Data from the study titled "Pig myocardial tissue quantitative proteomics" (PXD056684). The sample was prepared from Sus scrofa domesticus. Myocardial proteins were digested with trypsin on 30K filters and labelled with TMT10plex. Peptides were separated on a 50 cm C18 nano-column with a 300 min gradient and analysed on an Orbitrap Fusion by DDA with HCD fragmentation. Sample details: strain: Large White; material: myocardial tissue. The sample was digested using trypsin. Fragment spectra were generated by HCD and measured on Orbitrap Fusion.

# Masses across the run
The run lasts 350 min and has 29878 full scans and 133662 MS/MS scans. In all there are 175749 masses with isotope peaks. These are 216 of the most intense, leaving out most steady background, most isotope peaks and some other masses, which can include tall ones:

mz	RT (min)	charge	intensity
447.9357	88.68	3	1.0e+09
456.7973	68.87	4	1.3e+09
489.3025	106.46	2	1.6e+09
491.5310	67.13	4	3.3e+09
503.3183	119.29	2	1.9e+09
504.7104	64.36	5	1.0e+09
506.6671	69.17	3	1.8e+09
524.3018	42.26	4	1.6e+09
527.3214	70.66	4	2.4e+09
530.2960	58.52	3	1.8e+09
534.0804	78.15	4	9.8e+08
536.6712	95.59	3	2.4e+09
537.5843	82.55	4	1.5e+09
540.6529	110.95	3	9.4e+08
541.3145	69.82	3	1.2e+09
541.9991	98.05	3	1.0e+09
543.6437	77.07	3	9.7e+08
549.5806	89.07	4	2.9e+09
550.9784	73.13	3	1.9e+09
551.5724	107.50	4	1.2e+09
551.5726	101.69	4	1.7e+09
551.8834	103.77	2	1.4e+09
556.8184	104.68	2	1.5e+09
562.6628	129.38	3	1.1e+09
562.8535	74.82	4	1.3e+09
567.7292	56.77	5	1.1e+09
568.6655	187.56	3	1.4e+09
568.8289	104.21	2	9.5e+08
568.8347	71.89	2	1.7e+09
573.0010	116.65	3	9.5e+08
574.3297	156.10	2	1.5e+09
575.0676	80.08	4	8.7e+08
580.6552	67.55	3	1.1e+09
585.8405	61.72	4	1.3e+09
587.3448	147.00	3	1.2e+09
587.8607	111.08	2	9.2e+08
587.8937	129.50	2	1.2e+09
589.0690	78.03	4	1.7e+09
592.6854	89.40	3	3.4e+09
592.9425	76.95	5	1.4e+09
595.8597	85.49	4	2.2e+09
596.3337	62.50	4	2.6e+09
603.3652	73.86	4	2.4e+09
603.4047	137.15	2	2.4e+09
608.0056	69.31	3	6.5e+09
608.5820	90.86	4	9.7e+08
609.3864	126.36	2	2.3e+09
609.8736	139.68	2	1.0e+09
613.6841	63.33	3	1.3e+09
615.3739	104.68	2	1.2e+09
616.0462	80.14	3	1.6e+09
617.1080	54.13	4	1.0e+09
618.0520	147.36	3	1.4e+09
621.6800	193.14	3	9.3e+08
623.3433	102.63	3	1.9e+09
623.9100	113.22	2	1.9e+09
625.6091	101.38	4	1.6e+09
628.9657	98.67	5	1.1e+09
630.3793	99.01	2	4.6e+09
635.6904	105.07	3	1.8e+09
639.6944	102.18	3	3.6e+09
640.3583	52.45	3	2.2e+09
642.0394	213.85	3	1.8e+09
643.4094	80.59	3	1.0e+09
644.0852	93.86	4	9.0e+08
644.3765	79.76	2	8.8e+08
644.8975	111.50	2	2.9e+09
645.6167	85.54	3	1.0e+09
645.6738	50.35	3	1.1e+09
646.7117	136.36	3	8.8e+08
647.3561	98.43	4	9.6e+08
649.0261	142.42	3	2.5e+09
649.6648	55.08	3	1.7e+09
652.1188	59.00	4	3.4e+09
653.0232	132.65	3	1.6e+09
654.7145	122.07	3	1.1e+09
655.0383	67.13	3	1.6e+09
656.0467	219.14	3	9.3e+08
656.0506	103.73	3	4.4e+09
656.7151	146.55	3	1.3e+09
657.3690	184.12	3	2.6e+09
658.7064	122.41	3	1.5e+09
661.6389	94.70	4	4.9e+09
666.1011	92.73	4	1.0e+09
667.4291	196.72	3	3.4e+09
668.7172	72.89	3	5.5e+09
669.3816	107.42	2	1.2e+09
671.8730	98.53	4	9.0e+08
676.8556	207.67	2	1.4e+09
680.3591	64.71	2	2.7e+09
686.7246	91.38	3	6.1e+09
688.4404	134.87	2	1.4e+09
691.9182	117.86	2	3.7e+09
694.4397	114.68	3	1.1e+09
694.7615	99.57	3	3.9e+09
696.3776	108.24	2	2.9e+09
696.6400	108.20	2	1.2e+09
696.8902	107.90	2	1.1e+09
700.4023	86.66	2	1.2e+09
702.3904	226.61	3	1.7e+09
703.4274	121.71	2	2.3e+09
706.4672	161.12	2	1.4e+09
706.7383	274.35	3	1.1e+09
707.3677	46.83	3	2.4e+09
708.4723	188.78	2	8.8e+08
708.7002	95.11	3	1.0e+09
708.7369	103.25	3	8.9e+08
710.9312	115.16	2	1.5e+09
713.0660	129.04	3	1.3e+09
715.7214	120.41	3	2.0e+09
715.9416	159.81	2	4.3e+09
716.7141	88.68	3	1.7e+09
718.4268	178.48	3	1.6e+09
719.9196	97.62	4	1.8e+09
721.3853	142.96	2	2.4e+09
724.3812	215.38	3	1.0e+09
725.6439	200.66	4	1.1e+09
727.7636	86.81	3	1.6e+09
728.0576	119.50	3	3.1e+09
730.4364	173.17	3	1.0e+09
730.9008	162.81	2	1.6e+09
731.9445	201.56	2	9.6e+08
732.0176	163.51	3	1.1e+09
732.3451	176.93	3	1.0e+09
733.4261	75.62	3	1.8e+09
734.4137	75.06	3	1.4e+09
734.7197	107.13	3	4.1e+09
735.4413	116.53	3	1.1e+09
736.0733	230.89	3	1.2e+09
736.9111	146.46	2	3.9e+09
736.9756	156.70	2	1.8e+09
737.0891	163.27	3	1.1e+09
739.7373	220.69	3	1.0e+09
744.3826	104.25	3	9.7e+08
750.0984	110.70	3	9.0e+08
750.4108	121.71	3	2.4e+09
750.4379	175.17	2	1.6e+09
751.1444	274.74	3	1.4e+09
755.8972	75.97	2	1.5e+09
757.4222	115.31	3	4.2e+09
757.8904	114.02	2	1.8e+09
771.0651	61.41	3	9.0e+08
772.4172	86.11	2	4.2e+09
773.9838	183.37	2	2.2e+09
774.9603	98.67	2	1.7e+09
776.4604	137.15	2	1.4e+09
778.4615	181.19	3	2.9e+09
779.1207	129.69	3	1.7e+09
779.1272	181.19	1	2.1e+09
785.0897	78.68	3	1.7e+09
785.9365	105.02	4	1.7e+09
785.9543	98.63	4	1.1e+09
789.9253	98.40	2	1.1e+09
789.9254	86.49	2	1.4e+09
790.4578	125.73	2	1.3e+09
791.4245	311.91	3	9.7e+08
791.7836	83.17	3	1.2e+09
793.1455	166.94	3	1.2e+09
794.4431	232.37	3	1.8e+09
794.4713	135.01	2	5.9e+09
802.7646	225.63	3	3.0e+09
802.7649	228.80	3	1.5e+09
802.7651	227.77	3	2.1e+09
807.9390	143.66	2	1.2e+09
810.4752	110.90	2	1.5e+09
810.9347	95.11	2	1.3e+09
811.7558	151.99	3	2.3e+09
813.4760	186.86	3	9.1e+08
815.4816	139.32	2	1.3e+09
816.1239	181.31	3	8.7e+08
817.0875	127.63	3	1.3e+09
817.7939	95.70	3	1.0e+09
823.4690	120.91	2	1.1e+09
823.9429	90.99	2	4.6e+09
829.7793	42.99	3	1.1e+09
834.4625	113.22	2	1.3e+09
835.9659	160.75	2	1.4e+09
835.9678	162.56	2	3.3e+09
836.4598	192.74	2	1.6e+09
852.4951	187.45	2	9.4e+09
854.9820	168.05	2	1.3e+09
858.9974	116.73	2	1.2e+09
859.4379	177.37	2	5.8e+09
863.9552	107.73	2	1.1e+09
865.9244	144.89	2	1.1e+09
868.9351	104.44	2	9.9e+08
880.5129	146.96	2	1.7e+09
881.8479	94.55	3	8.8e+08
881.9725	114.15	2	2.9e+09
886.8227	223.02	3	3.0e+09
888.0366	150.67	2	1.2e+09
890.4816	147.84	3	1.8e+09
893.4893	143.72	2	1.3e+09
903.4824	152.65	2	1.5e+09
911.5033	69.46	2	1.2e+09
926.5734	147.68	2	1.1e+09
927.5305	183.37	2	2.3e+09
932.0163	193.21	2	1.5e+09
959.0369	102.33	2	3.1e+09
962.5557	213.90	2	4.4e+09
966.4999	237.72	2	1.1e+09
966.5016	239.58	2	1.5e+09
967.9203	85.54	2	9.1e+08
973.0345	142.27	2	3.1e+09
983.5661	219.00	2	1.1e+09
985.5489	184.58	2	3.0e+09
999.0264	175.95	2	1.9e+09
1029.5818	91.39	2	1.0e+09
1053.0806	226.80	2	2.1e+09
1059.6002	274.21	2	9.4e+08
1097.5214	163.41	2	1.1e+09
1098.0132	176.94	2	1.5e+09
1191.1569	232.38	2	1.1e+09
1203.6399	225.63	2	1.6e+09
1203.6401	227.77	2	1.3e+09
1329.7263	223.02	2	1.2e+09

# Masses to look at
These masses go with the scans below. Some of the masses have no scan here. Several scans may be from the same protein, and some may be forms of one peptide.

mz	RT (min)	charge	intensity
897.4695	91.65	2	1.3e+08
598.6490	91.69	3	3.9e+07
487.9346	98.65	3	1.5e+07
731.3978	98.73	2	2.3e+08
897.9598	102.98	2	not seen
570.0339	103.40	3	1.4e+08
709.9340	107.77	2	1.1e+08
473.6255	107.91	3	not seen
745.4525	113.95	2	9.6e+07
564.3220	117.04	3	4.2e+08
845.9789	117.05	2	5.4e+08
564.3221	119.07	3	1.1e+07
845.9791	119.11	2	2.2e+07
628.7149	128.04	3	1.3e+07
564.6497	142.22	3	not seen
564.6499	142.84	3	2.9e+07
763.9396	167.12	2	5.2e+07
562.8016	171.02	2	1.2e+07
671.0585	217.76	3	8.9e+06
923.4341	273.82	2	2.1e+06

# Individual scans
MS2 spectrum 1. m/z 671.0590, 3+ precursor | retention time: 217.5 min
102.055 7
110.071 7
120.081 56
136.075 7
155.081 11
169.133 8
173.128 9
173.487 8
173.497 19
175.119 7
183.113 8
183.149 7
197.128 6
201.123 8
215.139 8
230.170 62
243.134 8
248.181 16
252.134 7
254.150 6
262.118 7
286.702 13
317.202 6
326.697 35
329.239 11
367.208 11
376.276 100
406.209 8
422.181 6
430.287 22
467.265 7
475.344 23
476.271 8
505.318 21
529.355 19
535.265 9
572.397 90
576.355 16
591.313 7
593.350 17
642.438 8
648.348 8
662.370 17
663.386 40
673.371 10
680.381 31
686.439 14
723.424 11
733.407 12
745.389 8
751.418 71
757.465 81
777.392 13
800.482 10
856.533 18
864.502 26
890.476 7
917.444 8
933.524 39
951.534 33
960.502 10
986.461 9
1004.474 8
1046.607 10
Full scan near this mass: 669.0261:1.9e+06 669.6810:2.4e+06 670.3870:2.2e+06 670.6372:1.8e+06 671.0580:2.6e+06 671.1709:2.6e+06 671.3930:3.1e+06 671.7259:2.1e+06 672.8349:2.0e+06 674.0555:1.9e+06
Assignment: (+229.16)-SLYSAISLFNNPVK(+229.16)
Reliability: 0.99
Protein: Asporin (ASPN, A0A8D1VZA0)
Matched peaks: Imm-F = 120.081, Imm-Y = 136.075, PV-CO internal = 169.133, IS-CO internal = 173.128, IS-H2O internal = 183.113, PV internal = 197.128, IS internal = 201.123, intact tag = 230.170, FN internal = 262.118, y3++ = 286.702, b1 = 317.202, y1 = 376.276, b2 = 430.287, y2 = 475.344, y3 = 572.397, b3 = 593.350, b4-H2O = 662.370, b4 = 680.381, y4 = 686.439, a5 = 723.424, b5-H2O = 733.407, b5 = 751.418, y5 = 800.482, b6 = 864.502, b7-H2O = 933.524, b7 = 951.534, b8-H2O = 1046.607
Probably mixed in: (+229.16)-VTVLDVPGPPGPIEISNVSAEK(+229.16) (4+), giving y2 = 505.318, b3 = 529.355, y3 = 576.355, b4 = 642.438, y4 = 663.386, b5 = 757.465, b6 = 856.533

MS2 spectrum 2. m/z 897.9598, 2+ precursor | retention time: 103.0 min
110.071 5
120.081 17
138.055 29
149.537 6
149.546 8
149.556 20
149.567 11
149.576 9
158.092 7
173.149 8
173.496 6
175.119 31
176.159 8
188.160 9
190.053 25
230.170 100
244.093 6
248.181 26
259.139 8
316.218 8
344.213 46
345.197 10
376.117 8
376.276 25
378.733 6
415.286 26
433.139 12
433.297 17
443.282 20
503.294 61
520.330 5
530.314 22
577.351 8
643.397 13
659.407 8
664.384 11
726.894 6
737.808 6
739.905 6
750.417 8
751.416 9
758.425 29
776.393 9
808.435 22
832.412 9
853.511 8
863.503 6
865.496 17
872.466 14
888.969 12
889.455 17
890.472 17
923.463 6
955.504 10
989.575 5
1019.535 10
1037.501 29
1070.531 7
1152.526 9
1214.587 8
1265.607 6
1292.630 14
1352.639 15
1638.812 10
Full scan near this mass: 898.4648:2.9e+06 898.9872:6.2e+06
Assignment: (+229.16)-NVSLN(+0.98)NFSADQVTR
Reliability: 0.99
Protein: NADH dehydrogenase [ubiquinone] 1 alpha subcomplex subunit 2 (A0A4X1SGR8)
Matched peaks: Imm-F = 120.081, y1-NH3 = 158.092, y1 = 175.119, intact tag = 230.170, DQ internal = 244.093, y2-NH3 = 259.139, a1 = 316.218, b1 = 344.213, a2 = 415.286, b2 = 443.282, y4 = 503.294, b3 = 530.314, b4 = 643.397, b5 = 758.425, y7 = 776.393, b6 = 872.466, p-NH3++ = 889.455, y8 = 923.463, b7 = 1019.535, y9 = 1037.501, y10 = 1152.526, y11 = 1265.607, b10 = 1292.630, y12 = 1352.639

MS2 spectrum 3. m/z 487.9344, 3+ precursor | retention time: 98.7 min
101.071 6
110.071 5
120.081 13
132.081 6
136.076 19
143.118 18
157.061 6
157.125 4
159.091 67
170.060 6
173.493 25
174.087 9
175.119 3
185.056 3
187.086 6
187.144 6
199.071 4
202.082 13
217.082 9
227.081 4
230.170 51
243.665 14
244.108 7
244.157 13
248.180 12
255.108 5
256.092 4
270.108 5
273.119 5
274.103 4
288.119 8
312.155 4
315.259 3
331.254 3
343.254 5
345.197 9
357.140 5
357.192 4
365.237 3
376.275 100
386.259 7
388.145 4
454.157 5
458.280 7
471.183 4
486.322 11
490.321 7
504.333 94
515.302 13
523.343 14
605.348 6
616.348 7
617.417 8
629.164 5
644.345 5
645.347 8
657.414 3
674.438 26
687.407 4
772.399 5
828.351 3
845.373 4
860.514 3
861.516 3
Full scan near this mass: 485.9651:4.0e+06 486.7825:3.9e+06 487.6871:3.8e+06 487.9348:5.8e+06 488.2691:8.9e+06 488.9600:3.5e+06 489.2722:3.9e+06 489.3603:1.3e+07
Assignment: NSADTLWGIQK(+229.16)
Reliability: 0.99
Protein: L-lactate dehydrogenase B chain (LDHB, P00336)
Matched peaks: Imm-Q = 101.071, Imm-W = 159.091, a2 = 174.087, b2-NH3 = 185.056, DT-H2O internal = 199.071, b2 = 202.082, DT internal = 217.082, intact tag = 230.170, WG internal = 244.108, y2-NH3++ = 244.157, b3-H2O = 255.108, b3-NH3 = 256.092, ADT-H2O internal = 270.108, b3 = 273.119, SAD internal = 274.103, ADT internal = 288.119, LWG internal = 357.192, y1 = 376.275, b4 = 388.145, b5-H2O = 471.183, y2-H2O = 486.322, y2 = 504.333, y3 = 617.417, y4-NH3 = 657.414, y4 = 674.438, b8-NH3 = 828.351, b8 = 845.373, y5 = 860.514, y5 isotope = 861.516

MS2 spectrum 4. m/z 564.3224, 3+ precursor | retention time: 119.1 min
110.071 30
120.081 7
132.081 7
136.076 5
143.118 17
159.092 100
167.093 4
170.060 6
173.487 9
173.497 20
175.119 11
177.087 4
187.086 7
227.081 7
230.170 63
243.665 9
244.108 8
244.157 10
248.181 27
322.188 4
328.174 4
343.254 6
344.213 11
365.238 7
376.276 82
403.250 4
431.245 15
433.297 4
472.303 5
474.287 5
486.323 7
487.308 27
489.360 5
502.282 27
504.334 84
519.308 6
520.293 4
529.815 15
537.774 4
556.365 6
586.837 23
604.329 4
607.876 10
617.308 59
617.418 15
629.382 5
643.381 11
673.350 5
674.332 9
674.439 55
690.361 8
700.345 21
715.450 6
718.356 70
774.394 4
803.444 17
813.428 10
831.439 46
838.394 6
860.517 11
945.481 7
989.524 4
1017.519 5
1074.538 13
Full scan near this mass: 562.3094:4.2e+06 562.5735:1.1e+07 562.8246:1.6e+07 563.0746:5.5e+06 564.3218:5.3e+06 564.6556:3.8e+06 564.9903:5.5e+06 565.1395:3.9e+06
Against scan 3, the neutral mass is about 229.16 Da heavier. Shared peaks include scan 3's y1, y2, y3, y4 and y5. Shifted by that mass: that scan's b2 to 431.245, b3 to 502.282, b4 to 617.308, b8 to 1074.538.
Assignment: (+229.16)-NSADTLWGIQK(+229.16)
Reliability: 0.99
Protein: L-lactate dehydrogenase B chain (LDHB, P00336)
Matched peaks: Imm-W = 159.092, intact tag = 230.170, WG internal = 244.108, y2-NH3++ = 244.157, b1 = 344.213, y1 = 376.276, a2 = 403.250, b2 = 431.245, a3 = 474.287, y2-H2O = 486.323, y6++ = 487.308, b3 = 502.282, y2 = 504.334, b4 = 617.308, y3 = 617.418, y4 = 674.439, a5 = 690.361, b5-H2O = 700.345, b5 = 718.356, a6 = 803.444, b6-H2O = 813.428, b6 = 831.439, y5 = 860.517, a7 = 989.524, b7 = 1017.519, b8 = 1074.538

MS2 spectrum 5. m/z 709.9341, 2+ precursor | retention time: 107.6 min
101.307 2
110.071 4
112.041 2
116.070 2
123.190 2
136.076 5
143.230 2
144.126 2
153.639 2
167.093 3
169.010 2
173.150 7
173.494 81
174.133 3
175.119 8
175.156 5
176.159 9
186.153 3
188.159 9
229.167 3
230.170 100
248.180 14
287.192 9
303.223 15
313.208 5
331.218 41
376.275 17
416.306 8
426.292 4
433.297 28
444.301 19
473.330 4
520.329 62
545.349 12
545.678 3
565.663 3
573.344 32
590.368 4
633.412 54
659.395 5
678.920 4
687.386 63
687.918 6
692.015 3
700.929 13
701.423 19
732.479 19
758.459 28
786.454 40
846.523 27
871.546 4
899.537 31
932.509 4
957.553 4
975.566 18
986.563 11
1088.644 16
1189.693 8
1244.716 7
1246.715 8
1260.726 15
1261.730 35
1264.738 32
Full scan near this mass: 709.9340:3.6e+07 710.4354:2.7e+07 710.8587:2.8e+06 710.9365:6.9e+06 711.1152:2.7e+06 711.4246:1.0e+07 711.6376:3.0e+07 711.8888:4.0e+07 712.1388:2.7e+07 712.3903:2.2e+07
Assignment: (+229.16)-TLENVLSGK(+229.16)
Reliability: 0.99
Protein: NADH dehydrogenase [ubiquinone] 1 alpha subcomplex subunit 2 (A0A4X1SGR8)
Matched peaks: intact tag = 230.170, a1 = 303.223, b1 = 331.218, y1 = 376.275, a2 = 416.306, b2-H2O = 426.292, y2 = 433.297, b2 = 444.301, y3 = 520.329, a3 = 545.349, b3 = 573.344, y4 = 633.412, a4 = 659.395, b4 = 687.386, p-H2O++ = 700.929, p-NH3++ = 701.423, y5 = 732.479, a5 = 758.459, b5 = 786.454, y6 = 846.523, a6 = 871.546, b6 = 899.537, y7-H2O = 957.553, y7 = 975.566, b7 = 986.563, y8 = 1088.644

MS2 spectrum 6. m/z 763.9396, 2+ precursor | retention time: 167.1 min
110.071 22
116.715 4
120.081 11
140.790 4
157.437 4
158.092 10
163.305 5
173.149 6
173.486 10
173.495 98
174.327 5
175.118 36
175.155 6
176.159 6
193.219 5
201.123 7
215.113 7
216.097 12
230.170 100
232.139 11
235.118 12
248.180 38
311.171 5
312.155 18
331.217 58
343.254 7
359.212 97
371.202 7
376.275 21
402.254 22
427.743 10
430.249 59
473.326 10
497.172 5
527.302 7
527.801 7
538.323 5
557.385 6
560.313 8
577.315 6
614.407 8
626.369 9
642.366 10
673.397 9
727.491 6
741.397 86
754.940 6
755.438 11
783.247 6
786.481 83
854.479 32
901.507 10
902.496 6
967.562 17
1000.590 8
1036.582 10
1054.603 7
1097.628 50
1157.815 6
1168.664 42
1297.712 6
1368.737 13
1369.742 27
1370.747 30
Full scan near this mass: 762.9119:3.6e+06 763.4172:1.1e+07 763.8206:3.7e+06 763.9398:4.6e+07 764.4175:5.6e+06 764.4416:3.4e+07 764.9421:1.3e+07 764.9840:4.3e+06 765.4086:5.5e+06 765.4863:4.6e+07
Assignment: (+229.16)-EAPVDLLSQIGR
Reliability: 0.99
Protein: Transmembrane protein 109 (TMEM109, A0A8D1B3A9)
Matched peaks: y1-NH3 = 158.092, y1 = 175.118, LS internal = 201.123, y2-NH3 = 215.113, SQ internal = 216.097, intact tag = 230.170, y2 = 232.139, PVD internal = 312.155, a1 = 331.217, b1 = 359.212, a2 = 402.254, b2 = 430.249, b3 = 527.302, PVDLL internal = 538.323, y5 = 560.313, b4 = 626.369, y6 = 673.397, b5 = 741.397, p-H2O++ = 754.940, y7 = 786.481, b6 = 854.479, y8 = 901.507, b7 = 967.562, b8-H2O = 1036.582, b8 = 1054.603, y10 = 1097.628, y11 = 1168.664

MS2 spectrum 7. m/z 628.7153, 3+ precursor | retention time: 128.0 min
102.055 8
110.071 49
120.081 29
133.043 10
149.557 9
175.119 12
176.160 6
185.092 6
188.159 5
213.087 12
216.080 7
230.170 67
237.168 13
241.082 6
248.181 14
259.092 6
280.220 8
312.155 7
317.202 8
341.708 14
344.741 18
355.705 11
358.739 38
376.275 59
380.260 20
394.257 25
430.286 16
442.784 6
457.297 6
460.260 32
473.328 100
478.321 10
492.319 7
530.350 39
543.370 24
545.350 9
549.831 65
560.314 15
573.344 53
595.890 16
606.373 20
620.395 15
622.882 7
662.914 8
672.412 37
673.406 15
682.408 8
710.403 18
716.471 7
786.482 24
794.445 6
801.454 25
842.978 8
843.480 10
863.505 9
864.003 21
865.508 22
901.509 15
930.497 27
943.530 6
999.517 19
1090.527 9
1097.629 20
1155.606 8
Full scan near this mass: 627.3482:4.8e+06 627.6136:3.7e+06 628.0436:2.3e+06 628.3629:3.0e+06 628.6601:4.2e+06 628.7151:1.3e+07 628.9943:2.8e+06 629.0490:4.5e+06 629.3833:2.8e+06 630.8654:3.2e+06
Compared with scan 6, the neutral mass is about 357.26 Da heavier. Shared peaks include scan 6's y1, y5, y6, y7, y8 and y10. Moved by the same mass: that scan's b1 to 716.471 (b2 here).
Assignment: (+229.16)-K(+229.16)EAPVDLLSQIGR
Reliability: 0.99
Protein: Transmembrane protein 109 (TMEM109, A0A8D1B3A9)
Matched peaks: Imm-E = 102.055, y1 = 175.119, intact tag = 230.170, PVD internal = 312.155, b2++ = 358.739, b3++ = 394.257, b4++ = 442.784, b5++ = 492.319, b6++ = 549.831, y5 = 560.314, b7++ = 606.373, b8++ = 662.914, y6 = 673.406, b2 = 716.471, y7 = 786.482, y8 = 901.509, y10 = 1097.629

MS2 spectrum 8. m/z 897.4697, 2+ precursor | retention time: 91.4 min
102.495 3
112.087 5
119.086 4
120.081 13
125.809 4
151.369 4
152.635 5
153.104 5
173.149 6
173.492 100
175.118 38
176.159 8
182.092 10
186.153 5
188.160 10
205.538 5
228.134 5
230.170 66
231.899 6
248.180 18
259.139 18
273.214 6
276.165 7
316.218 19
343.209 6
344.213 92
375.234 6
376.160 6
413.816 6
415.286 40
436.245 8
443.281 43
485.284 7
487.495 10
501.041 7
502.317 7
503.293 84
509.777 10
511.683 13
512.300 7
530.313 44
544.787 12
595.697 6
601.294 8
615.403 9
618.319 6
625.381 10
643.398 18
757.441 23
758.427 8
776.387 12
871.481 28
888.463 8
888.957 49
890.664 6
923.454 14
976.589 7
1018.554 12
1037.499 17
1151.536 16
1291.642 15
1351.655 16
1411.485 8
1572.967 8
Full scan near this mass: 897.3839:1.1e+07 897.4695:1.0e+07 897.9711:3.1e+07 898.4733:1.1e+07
Compared with scan 2, the neutral mass is about 0.98 Da lighter. Recurring here: scan 2's b2, b3, b4, y1, y4, y7, y8 and y9. Moved by the same mass: that scan's b5 to 757.441, b6 to 871.481, b7 to 1018.554, b10 to 1291.642, y10 to 1151.536.
Assignment: (+229.16)-NVSLNNFSADQVTR
Reliability: 0.99
Protein: NADH dehydrogenase [ubiquinone] 1 alpha subcomplex subunit 2 (A0A4X1SGR8)
Matched peaks: Imm-R-NH3 = 112.087, Imm-F = 120.081, y1 = 175.118, LN internal = 228.134, intact tag = 230.170, y2-NH3 = 259.139, y2 = 276.165, a1 = 316.218, b1 = 344.213, y3 = 375.234, NNF internal = 376.160, a2 = 415.286, b2 = 443.281, y4-H2O = 485.284, a3 = 502.317, y4 = 503.293, b3-H2O = 512.300, b3 = 530.313, y5-NH3 = 601.294, a4 = 615.403, y5 = 618.319, b4-H2O = 625.381, b4 = 643.398, b5 = 757.441, y7 = 776.387, b6 = 871.481, p-H2O++ = 888.463, p-NH3++ = 888.957, y8 = 923.454, b7 = 1018.554, y9 = 1037.499, y10 = 1151.536, b10 = 1291.642, y12 = 1351.655

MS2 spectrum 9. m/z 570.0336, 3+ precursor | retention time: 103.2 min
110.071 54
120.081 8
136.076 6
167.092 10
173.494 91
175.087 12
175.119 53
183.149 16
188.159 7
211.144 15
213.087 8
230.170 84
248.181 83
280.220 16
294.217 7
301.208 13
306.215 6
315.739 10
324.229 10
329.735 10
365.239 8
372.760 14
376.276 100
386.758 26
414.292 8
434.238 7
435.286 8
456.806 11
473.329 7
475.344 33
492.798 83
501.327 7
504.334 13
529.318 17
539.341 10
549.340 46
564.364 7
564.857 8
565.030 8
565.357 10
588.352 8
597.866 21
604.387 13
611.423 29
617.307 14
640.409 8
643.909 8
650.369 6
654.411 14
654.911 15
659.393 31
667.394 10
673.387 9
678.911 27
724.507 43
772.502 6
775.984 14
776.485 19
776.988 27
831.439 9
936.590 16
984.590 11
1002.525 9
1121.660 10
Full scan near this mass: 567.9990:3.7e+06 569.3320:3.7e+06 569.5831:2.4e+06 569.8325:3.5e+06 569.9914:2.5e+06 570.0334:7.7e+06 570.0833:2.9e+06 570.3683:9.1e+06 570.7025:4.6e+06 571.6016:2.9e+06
Assignment: (+229.16)-K(+229.16)ANPDLPILIR
Reliability: 0.99
Protein: NADH dehydrogenase [ubiquinone] 1 alpha subcomplex subunit 2 (A0A4X1SGR8)
Matched peaks: y1 = 175.119, intact tag = 230.170, b1++ = 294.217, y5++ = 306.215, LPI internal = 324.229, b2++ = 329.735, b3++ = 386.758, b4++ = 435.286, b5++ = 492.798, b6++ = 549.340, p-NH3+++ = 564.364, b7++ = 597.866, y5 = 611.423, b8++ = 654.411, b8++ isotope = 654.911, y6 = 724.507, b3 = 772.502, y8 = 936.590, b5 = 984.590, y10 = 1121.660

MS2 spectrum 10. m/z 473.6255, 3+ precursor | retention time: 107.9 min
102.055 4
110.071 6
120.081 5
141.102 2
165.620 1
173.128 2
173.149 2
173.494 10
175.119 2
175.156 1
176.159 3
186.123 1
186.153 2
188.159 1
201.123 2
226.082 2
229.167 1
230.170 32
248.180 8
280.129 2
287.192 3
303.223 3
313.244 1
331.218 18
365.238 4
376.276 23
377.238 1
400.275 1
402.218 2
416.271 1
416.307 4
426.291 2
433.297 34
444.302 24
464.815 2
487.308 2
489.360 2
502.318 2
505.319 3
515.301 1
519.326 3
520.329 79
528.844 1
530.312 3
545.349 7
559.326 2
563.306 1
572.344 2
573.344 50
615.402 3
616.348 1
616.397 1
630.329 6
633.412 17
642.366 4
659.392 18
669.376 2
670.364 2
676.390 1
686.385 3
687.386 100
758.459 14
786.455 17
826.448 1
The same neutral mass as scan 5, in a different charge state and at about the same time. Shared peaks include that scan's b2, b3, b4, b5, y1, y2, y3 and y4.
Assignment: (+229.16)-TLENVLSGK(+229.16)
Reliability: 0.99
Protein: NADH dehydrogenase [ubiquinone] 1 alpha subcomplex subunit 2 (A0A4X1SGR8)
Matched peaks: Imm-E = 102.055, LS-CO internal = 173.128, LS internal = 201.123, intact tag = 230.170, a1 = 303.223, b1 = 331.218, y1 = 376.276, y2-NH3 = 416.271, a2 = 416.307, b2-H2O = 426.291, y2 = 433.297, b2 = 444.302, y3-H2O = 502.318, y3 = 520.329, a3 = 545.349, b3 = 573.344, y4-H2O = 615.402, y4 = 633.412, a4 = 659.392, b4-H2O = 669.376, b4-NH3 = 670.364, b4 = 687.386, a5 = 758.459, b5 = 786.455

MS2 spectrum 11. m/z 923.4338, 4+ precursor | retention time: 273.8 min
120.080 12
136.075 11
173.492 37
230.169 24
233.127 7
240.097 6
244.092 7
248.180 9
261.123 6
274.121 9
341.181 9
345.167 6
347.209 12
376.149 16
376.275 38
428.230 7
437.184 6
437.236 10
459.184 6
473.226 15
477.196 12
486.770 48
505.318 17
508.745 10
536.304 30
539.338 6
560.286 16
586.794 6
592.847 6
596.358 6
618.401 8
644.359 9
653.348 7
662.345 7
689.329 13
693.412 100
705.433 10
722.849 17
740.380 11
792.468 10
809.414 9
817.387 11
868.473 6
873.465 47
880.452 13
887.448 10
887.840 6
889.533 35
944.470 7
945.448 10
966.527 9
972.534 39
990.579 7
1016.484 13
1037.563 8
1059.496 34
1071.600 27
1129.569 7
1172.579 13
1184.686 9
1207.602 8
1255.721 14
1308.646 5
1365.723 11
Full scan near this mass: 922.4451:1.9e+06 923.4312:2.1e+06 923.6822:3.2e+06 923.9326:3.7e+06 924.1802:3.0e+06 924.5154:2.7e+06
Assignment: no peptide assigned

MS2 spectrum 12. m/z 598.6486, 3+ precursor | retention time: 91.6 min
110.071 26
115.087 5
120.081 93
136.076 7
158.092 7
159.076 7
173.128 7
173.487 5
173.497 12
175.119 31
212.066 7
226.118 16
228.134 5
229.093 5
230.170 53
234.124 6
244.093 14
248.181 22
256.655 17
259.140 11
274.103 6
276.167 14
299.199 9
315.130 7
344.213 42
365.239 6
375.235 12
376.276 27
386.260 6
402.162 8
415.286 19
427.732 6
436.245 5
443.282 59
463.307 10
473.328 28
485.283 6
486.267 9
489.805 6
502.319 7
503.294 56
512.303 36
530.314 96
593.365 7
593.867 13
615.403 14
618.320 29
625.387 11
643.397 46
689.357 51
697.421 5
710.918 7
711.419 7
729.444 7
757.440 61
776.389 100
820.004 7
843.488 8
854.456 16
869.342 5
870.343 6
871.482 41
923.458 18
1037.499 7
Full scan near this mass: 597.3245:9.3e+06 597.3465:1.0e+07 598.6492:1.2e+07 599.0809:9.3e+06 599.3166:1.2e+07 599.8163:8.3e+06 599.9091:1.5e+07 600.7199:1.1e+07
Same neutral mass as scan 8, at another charge and at about the same time. Recurring here: that scan's y1, y2, y3, y4, y5, y7, y8 and y9.
Assignment: (+229.16)-NVSLNNFSADQVTR
Reliability: 0.99
Protein: NADH dehydrogenase [ubiquinone] 1 alpha subcomplex subunit 2 (A0A4X1SGR8)
Matched peaks: Imm-F = 120.081, y1-NH3 = 158.092, SA internal = 159.076, y1 = 175.119, LN internal = 228.134, NN internal = 229.093, intact tag = 230.170, DQ internal = 244.093, y2-NH3 = 259.140, SAD internal = 274.103, y2 = 276.167, ADQ internal = 315.130, b1 = 344.213, y3 = 375.235, SADQ internal = 402.162, a2 = 415.286, b2 = 443.282, y4-H2O = 485.283, y4-NH3 = 486.267, a3 = 502.319, y4 = 503.294, b3-H2O = 512.303, b3 = 530.314, a4 = 615.403, y5 = 618.320, b4-H2O = 625.387, b4 = 643.397, y6 = 689.357, a5 = 729.444, b5 = 757.440, y7 = 776.389, a6 = 843.488, b6-NH3 = 854.456, b6 = 871.482, y8 = 923.458, y9 = 1037.499

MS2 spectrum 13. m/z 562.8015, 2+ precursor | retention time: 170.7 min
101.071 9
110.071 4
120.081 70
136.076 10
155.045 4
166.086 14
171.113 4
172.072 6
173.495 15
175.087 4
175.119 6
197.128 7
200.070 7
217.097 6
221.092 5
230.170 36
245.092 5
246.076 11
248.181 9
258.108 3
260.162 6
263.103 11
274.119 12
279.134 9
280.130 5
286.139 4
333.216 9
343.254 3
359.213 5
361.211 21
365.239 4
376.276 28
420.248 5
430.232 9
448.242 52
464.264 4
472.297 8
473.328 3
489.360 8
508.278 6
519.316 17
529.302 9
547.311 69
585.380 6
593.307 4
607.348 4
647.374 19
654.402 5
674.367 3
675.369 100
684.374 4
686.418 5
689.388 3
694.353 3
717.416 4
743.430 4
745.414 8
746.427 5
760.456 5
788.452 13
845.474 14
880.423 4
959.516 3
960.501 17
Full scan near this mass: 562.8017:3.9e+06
Assignment: (+229.16)-MSVQLGNF
Reliability: 0.99
Protein: Asporin (ASPN, A0A8D1VZA0)
Matched peaks: Imm-Q = 101.071, Imm-F = 120.081, y1 = 166.086, LG internal = 171.113, GN internal = 172.072, intact tag = 230.170, y2-NH3 = 263.103, y2 = 280.130, a1 = 333.216, b1 = 361.211, a2 = 420.248, b2-H2O = 430.232, b2 = 448.242, a3 = 519.316, b3-H2O = 529.302, b3 = 547.311, a4 = 647.374, b4 = 675.369, a5 = 760.456, b5 = 788.452, b6 = 845.474, b7 = 959.516

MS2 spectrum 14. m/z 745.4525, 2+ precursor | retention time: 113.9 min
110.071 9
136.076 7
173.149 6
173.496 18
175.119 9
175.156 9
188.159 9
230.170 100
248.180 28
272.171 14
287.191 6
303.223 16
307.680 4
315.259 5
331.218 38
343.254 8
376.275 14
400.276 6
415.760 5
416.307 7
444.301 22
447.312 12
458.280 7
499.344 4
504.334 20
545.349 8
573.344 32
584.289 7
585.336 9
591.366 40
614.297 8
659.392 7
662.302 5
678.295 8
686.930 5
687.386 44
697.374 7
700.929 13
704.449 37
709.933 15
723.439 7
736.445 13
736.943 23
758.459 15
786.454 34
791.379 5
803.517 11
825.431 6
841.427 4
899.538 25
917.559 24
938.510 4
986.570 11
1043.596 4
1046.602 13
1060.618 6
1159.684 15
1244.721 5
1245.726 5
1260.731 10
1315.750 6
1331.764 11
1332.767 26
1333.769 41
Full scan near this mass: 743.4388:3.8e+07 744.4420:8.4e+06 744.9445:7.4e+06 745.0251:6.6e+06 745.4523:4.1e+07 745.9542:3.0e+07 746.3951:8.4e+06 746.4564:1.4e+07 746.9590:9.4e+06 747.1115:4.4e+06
Relative to scan 10, the neutral mass is about 71.04 Da heavier. Shared peaks include that scan's b1, b2, b3, b4 and b5. Shifted by that mass: that scan's y1 to 447.312 (y2 here), y2 to 504.334 (y3 here), y3 to 591.366 (y4 here), y4 to 704.449 (y5 here).
Assignment: (+229.16)-TLENVLSGK(+229.16)A
Reliability: 0.99
Protein: NADH dehydrogenase [ubiquinone] 1 alpha subcomplex subunit 2 (A0A4X1SGR8)
Matched peaks: intact tag = 230.170, a1 = 303.223, b1 = 331.218, a2 = 416.307, b2 = 444.301, y2 = 447.312, y3 = 504.334, a3 = 545.349, b3 = 573.344, y4 = 591.366, a4 = 659.392, b4 = 687.386, b9++ = 700.929, y5 = 704.449, p-H2O++ = 736.445, p-NH3++ = 736.943, a5 = 758.459, b5 = 786.454, y6 = 803.517, b6 = 899.538, y7 = 917.559, b7 = 986.570, b8 = 1043.596, y8 = 1046.602, y9 = 1159.684
Probably mixed in: (+229.16)-M(+15.99)EGDLNEMEIQLSHANR (3+), giving y1 = 175.119, y5 = 584.289, b4 = 678.295, y6 = 697.374, b5 = 791.379, y7 = 825.431, y8 = 938.510

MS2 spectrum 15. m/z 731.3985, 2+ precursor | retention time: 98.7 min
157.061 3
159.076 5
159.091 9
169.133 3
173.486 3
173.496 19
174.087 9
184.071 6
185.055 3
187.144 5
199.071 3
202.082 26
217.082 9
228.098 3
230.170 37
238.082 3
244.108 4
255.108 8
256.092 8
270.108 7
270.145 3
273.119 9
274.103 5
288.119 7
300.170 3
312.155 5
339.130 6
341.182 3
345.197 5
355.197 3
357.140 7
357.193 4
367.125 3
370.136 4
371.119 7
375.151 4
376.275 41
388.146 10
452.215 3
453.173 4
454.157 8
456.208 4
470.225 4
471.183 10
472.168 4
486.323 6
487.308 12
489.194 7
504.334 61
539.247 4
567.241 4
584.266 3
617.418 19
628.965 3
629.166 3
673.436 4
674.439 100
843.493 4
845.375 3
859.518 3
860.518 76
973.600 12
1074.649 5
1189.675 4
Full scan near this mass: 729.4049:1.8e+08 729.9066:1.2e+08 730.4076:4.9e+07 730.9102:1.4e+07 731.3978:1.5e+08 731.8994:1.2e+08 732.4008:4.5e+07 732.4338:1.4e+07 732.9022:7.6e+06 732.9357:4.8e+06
Same neutral mass as scan 3, at another charge and at about the same time. Recurring here: scan 3's b3, b4, b8, y1, y2, y3, y4 and y5.
Assignment: NSADTLWGIQK(+229.16)
Reliability: 0.99
Protein: L-lactate dehydrogenase B chain (LDHB, P00336)
Matched peaks: SA internal = 159.076, Imm-W = 159.091, a2 = 174.087, b2-H2O = 184.071, b2-NH3 = 185.055, DT-H2O internal = 199.071, b2 = 202.082, DT internal = 217.082, intact tag = 230.170, WG internal = 244.108, b3-H2O = 255.108, b3-NH3 = 256.092, ADT-H2O internal = 270.108, b3 = 273.119, SAD internal = 274.103, ADT internal = 288.119, LW internal = 300.170, LWG internal = 357.193, b4-H2O = 370.136, b4-NH3 = 371.119, SADT internal = 375.151, y1 = 376.275, b4 = 388.146, b5-H2O = 471.183, b5-NH3 = 472.168, y2-H2O = 486.323, y6++ = 487.308, b5 = 489.194, y2 = 504.334, b6-H2O = 584.266, y3 = 617.418, y4 = 674.439, y5-NH3 = 843.493, b8 = 845.375, y5 = 860.518, y6 = 973.600, y7 = 1074.649, y8 = 1189.675

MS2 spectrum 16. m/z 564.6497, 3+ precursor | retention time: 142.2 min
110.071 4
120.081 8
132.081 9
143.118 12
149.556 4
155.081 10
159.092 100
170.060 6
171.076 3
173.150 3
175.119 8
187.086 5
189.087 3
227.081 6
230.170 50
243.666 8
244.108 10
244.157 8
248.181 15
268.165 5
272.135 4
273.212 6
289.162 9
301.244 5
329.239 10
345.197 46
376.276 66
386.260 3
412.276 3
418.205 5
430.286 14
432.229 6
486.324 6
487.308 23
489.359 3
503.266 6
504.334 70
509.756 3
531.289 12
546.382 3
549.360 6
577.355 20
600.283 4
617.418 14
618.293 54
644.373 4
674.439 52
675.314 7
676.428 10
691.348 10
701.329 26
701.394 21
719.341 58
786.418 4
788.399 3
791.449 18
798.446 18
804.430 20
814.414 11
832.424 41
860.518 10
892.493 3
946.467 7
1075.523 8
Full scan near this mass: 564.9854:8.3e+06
Compared with scan 4, this peptide measures about 0.98 Da heavier. Shared peaks include scan 4's y1, y2, y3, y4, y5 and y6++. Moved by the same mass: that scan's b1 to 345.197, b2 to 432.229, b3 to 503.266, b4 to 618.293, b5 to 719.341.
Assignment: (+229.16)-N(+0.98)SADTLWGIQK(+229.16)
Reliability: 0.99
Protein: L-lactate dehydrogenase B chain (LDHB, P00336)
Matched peaks: Imm-W = 159.092, intact tag = 230.170, WG internal = 244.108, y2-NH3++ = 244.157, b1 = 345.197, y1 = 376.276, b2 = 432.229, y2-H2O = 486.324, y6++ = 487.308, b3 = 503.266, y2 = 504.334, b4-H2O = 600.283, y3 = 617.418, b4 = 618.293, y4 = 674.439, a5 = 691.348, b5-H2O = 701.329, b5 = 719.341, a6 = 804.430, b6-H2O = 814.414, b6 = 832.424, y5 = 860.518, b8 = 1075.523

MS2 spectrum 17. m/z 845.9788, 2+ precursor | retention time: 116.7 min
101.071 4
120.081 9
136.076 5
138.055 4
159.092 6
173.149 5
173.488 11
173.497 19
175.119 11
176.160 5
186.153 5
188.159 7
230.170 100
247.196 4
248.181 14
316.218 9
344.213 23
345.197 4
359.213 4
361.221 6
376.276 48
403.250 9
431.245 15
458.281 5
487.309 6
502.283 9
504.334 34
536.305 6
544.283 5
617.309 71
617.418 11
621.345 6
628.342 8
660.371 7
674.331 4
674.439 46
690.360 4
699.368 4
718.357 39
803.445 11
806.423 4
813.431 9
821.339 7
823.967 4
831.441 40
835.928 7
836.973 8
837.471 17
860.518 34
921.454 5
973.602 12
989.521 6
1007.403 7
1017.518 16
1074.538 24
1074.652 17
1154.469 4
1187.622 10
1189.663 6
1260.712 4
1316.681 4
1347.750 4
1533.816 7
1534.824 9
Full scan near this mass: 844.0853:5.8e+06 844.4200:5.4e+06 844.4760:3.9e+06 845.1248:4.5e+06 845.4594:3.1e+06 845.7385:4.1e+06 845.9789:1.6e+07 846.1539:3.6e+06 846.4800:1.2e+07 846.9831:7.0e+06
The same neutral mass as scan 4, at another charge, but 2 min earlier. Shared peaks include scan 4's b7, b8, y1, y2, y3, y4, y5 and y6++.
Assignment: (+229.16)-NSADTLWGIQK(+229.16)
Reliability: 0.99
Protein: L-lactate dehydrogenase B chain (LDHB, P00336)
Matched peaks: Imm-Q = 101.071, Imm-W = 159.092, intact tag = 230.170, a1 = 316.218, b1 = 344.213, y1 = 376.276, a2 = 403.250, b2 = 431.245, y6++ = 487.309, b3 = 502.283, y2 = 504.334, b4 = 617.309, y3 = 617.418, y4 = 674.439, a5 = 690.360, b5 = 718.357, a6 = 803.445, b6-H2O = 813.431, b6 = 831.441, p-H2O++ = 836.973, p-NH3++ = 837.471, y5 = 860.518, y6 = 973.602, a7 = 989.521, b7 = 1017.518, b8 = 1074.538, y7 = 1074.652, b9 = 1187.622, y9 = 1260.712, y10 = 1347.750

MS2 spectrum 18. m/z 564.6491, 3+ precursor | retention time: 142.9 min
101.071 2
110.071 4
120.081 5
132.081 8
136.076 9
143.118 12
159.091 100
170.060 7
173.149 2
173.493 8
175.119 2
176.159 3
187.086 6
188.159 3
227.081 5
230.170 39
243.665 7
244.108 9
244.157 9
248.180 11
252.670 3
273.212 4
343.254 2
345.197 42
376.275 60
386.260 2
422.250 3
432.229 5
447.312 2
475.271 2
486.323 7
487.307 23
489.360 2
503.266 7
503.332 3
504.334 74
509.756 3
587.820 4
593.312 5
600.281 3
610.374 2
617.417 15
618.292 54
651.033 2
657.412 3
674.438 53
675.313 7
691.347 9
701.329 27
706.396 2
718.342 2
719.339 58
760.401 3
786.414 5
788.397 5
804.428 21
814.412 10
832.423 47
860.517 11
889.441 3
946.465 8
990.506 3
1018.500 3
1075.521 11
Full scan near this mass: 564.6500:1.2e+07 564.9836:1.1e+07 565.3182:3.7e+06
Same precursor as scan 16. Shared peaks include that scan's b6, b8, y1, y2, y3, y4, y5 and y6++.
Assignment: (+229.16)-N(+0.98)SADTLWGIQK(+229.16)
Reliability: 0.99
Protein: L-lactate dehydrogenase B chain (LDHB, P00336)
Matched peaks: Imm-Q = 101.071, Imm-W = 159.091, intact tag = 230.170, WG internal = 244.108, y2-NH3++ = 244.157, y2++ = 252.670, b1 = 345.197, y1 = 376.275, y5-NH3++ = 422.250, b2 = 432.229, a3 = 475.271, y2-H2O = 486.323, y6++ = 487.307, b3 = 503.266, y2 = 504.334, b4-H2O = 600.281, y3 = 617.417, b4 = 618.292, y4-NH3 = 657.412, y4 = 674.438, a5 = 691.347, b5-H2O = 701.329, b5 = 719.339, a6 = 804.428, b6-H2O = 814.412, b6 = 832.423, y5 = 860.517, a7 = 990.506, b7 = 1018.500, b8 = 1075.521

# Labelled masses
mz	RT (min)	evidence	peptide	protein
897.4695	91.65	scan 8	(+229.16)-NVSLNNFSADQVTR	NADH dehydrogenase [ubiquinone] 1 alpha subcomplex subunit 2 (A0A4X1SGR8)
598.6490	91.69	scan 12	(+229.16)-NVSLNNFSADQVTR	NADH dehydrogenase [ubiquinone] 1 alpha subcomplex subunit 2 (A0A4X1SGR8)
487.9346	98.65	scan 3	NSADTLWGIQK(+229.16)	LDHB
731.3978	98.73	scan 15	NSADTLWGIQK(+229.16)	LDHB
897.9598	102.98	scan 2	(+229.16)-NVSLN(+0.98)NFSADQVTR	NADH dehydrogenase [ubiquinone] 1 alpha subcomplex subunit 2 (A0A4X1SGR8)
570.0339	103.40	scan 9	(+229.16)-K(+229.16)ANPDLPILIR	NADH dehydrogenase [ubiquinone] 1 alpha subcomplex subunit 2 (A0A4X1SGR8)
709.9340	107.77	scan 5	(+229.16)-TLENVLSGK(+229.16)	NADH dehydrogenase [ubiquinone] 1 alpha subcomplex subunit 2 (A0A4X1SGR8)
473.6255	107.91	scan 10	(+229.16)-TLENVLSGK(+229.16)	NADH dehydrogenase [ubiquinone] 1 alpha subcomplex subunit 2 (A0A4X1SGR8)
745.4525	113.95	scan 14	(+229.16)-TLENVLSGK(+229.16)A	NADH dehydrogenase [ubiquinone] 1 alpha subcomplex subunit 2 (A0A4X1SGR8)
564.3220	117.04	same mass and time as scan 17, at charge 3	(+229.16)-NSADTLWGIQK(+229.16)	LDHB
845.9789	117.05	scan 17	(+229.16)-NSADTLWGIQK(+229.16)	LDHB
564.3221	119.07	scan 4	(+229.16)-NSADTLWGIQK(+229.16)	LDHB
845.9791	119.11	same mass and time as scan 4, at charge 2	(+229.16)-NSADTLWGIQK(+229.16)	LDHB
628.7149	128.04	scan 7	(+229.16)-K(+229.16)EAPVDLLSQIGR	TMEM109
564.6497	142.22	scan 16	(+229.16)-N(+0.98)SADTLWGIQK(+229.16)	LDHB
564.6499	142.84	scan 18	(+229.16)-N(+0.98)SADTLWGIQK(+229.16)	LDHB
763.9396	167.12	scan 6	(+229.16)-EAPVDLLSQIGR	TMEM109
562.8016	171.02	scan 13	(+229.16)-MSVQLGNF	ASPN
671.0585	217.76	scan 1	(+229.16)-SLYSAISLFNNPVK(+229.16)	ASPN
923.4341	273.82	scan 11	unlabelled	-

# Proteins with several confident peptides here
- Scans 1 and 13: 2 peptides of Asporin (ASPN, A0A8D1VZA0). These scans cover residues 332-345 and 361-368 of its 370 residues.
- Scans 2, 5, 8, 9, 10, 12 and 14: 4 peptides of NADH dehydrogenase [ubiquinone] 1 alpha subcomplex subunit 2 (A0A4X1SGR8). These scans cover residues 46-56 and 76-99 of its 99 residues.
- Scans 6 and 7: 2 peptides of Transmembrane protein 109 (TMEM109, A0A8D1B3A9). These scans cover residues 47-59 of its 300 residues.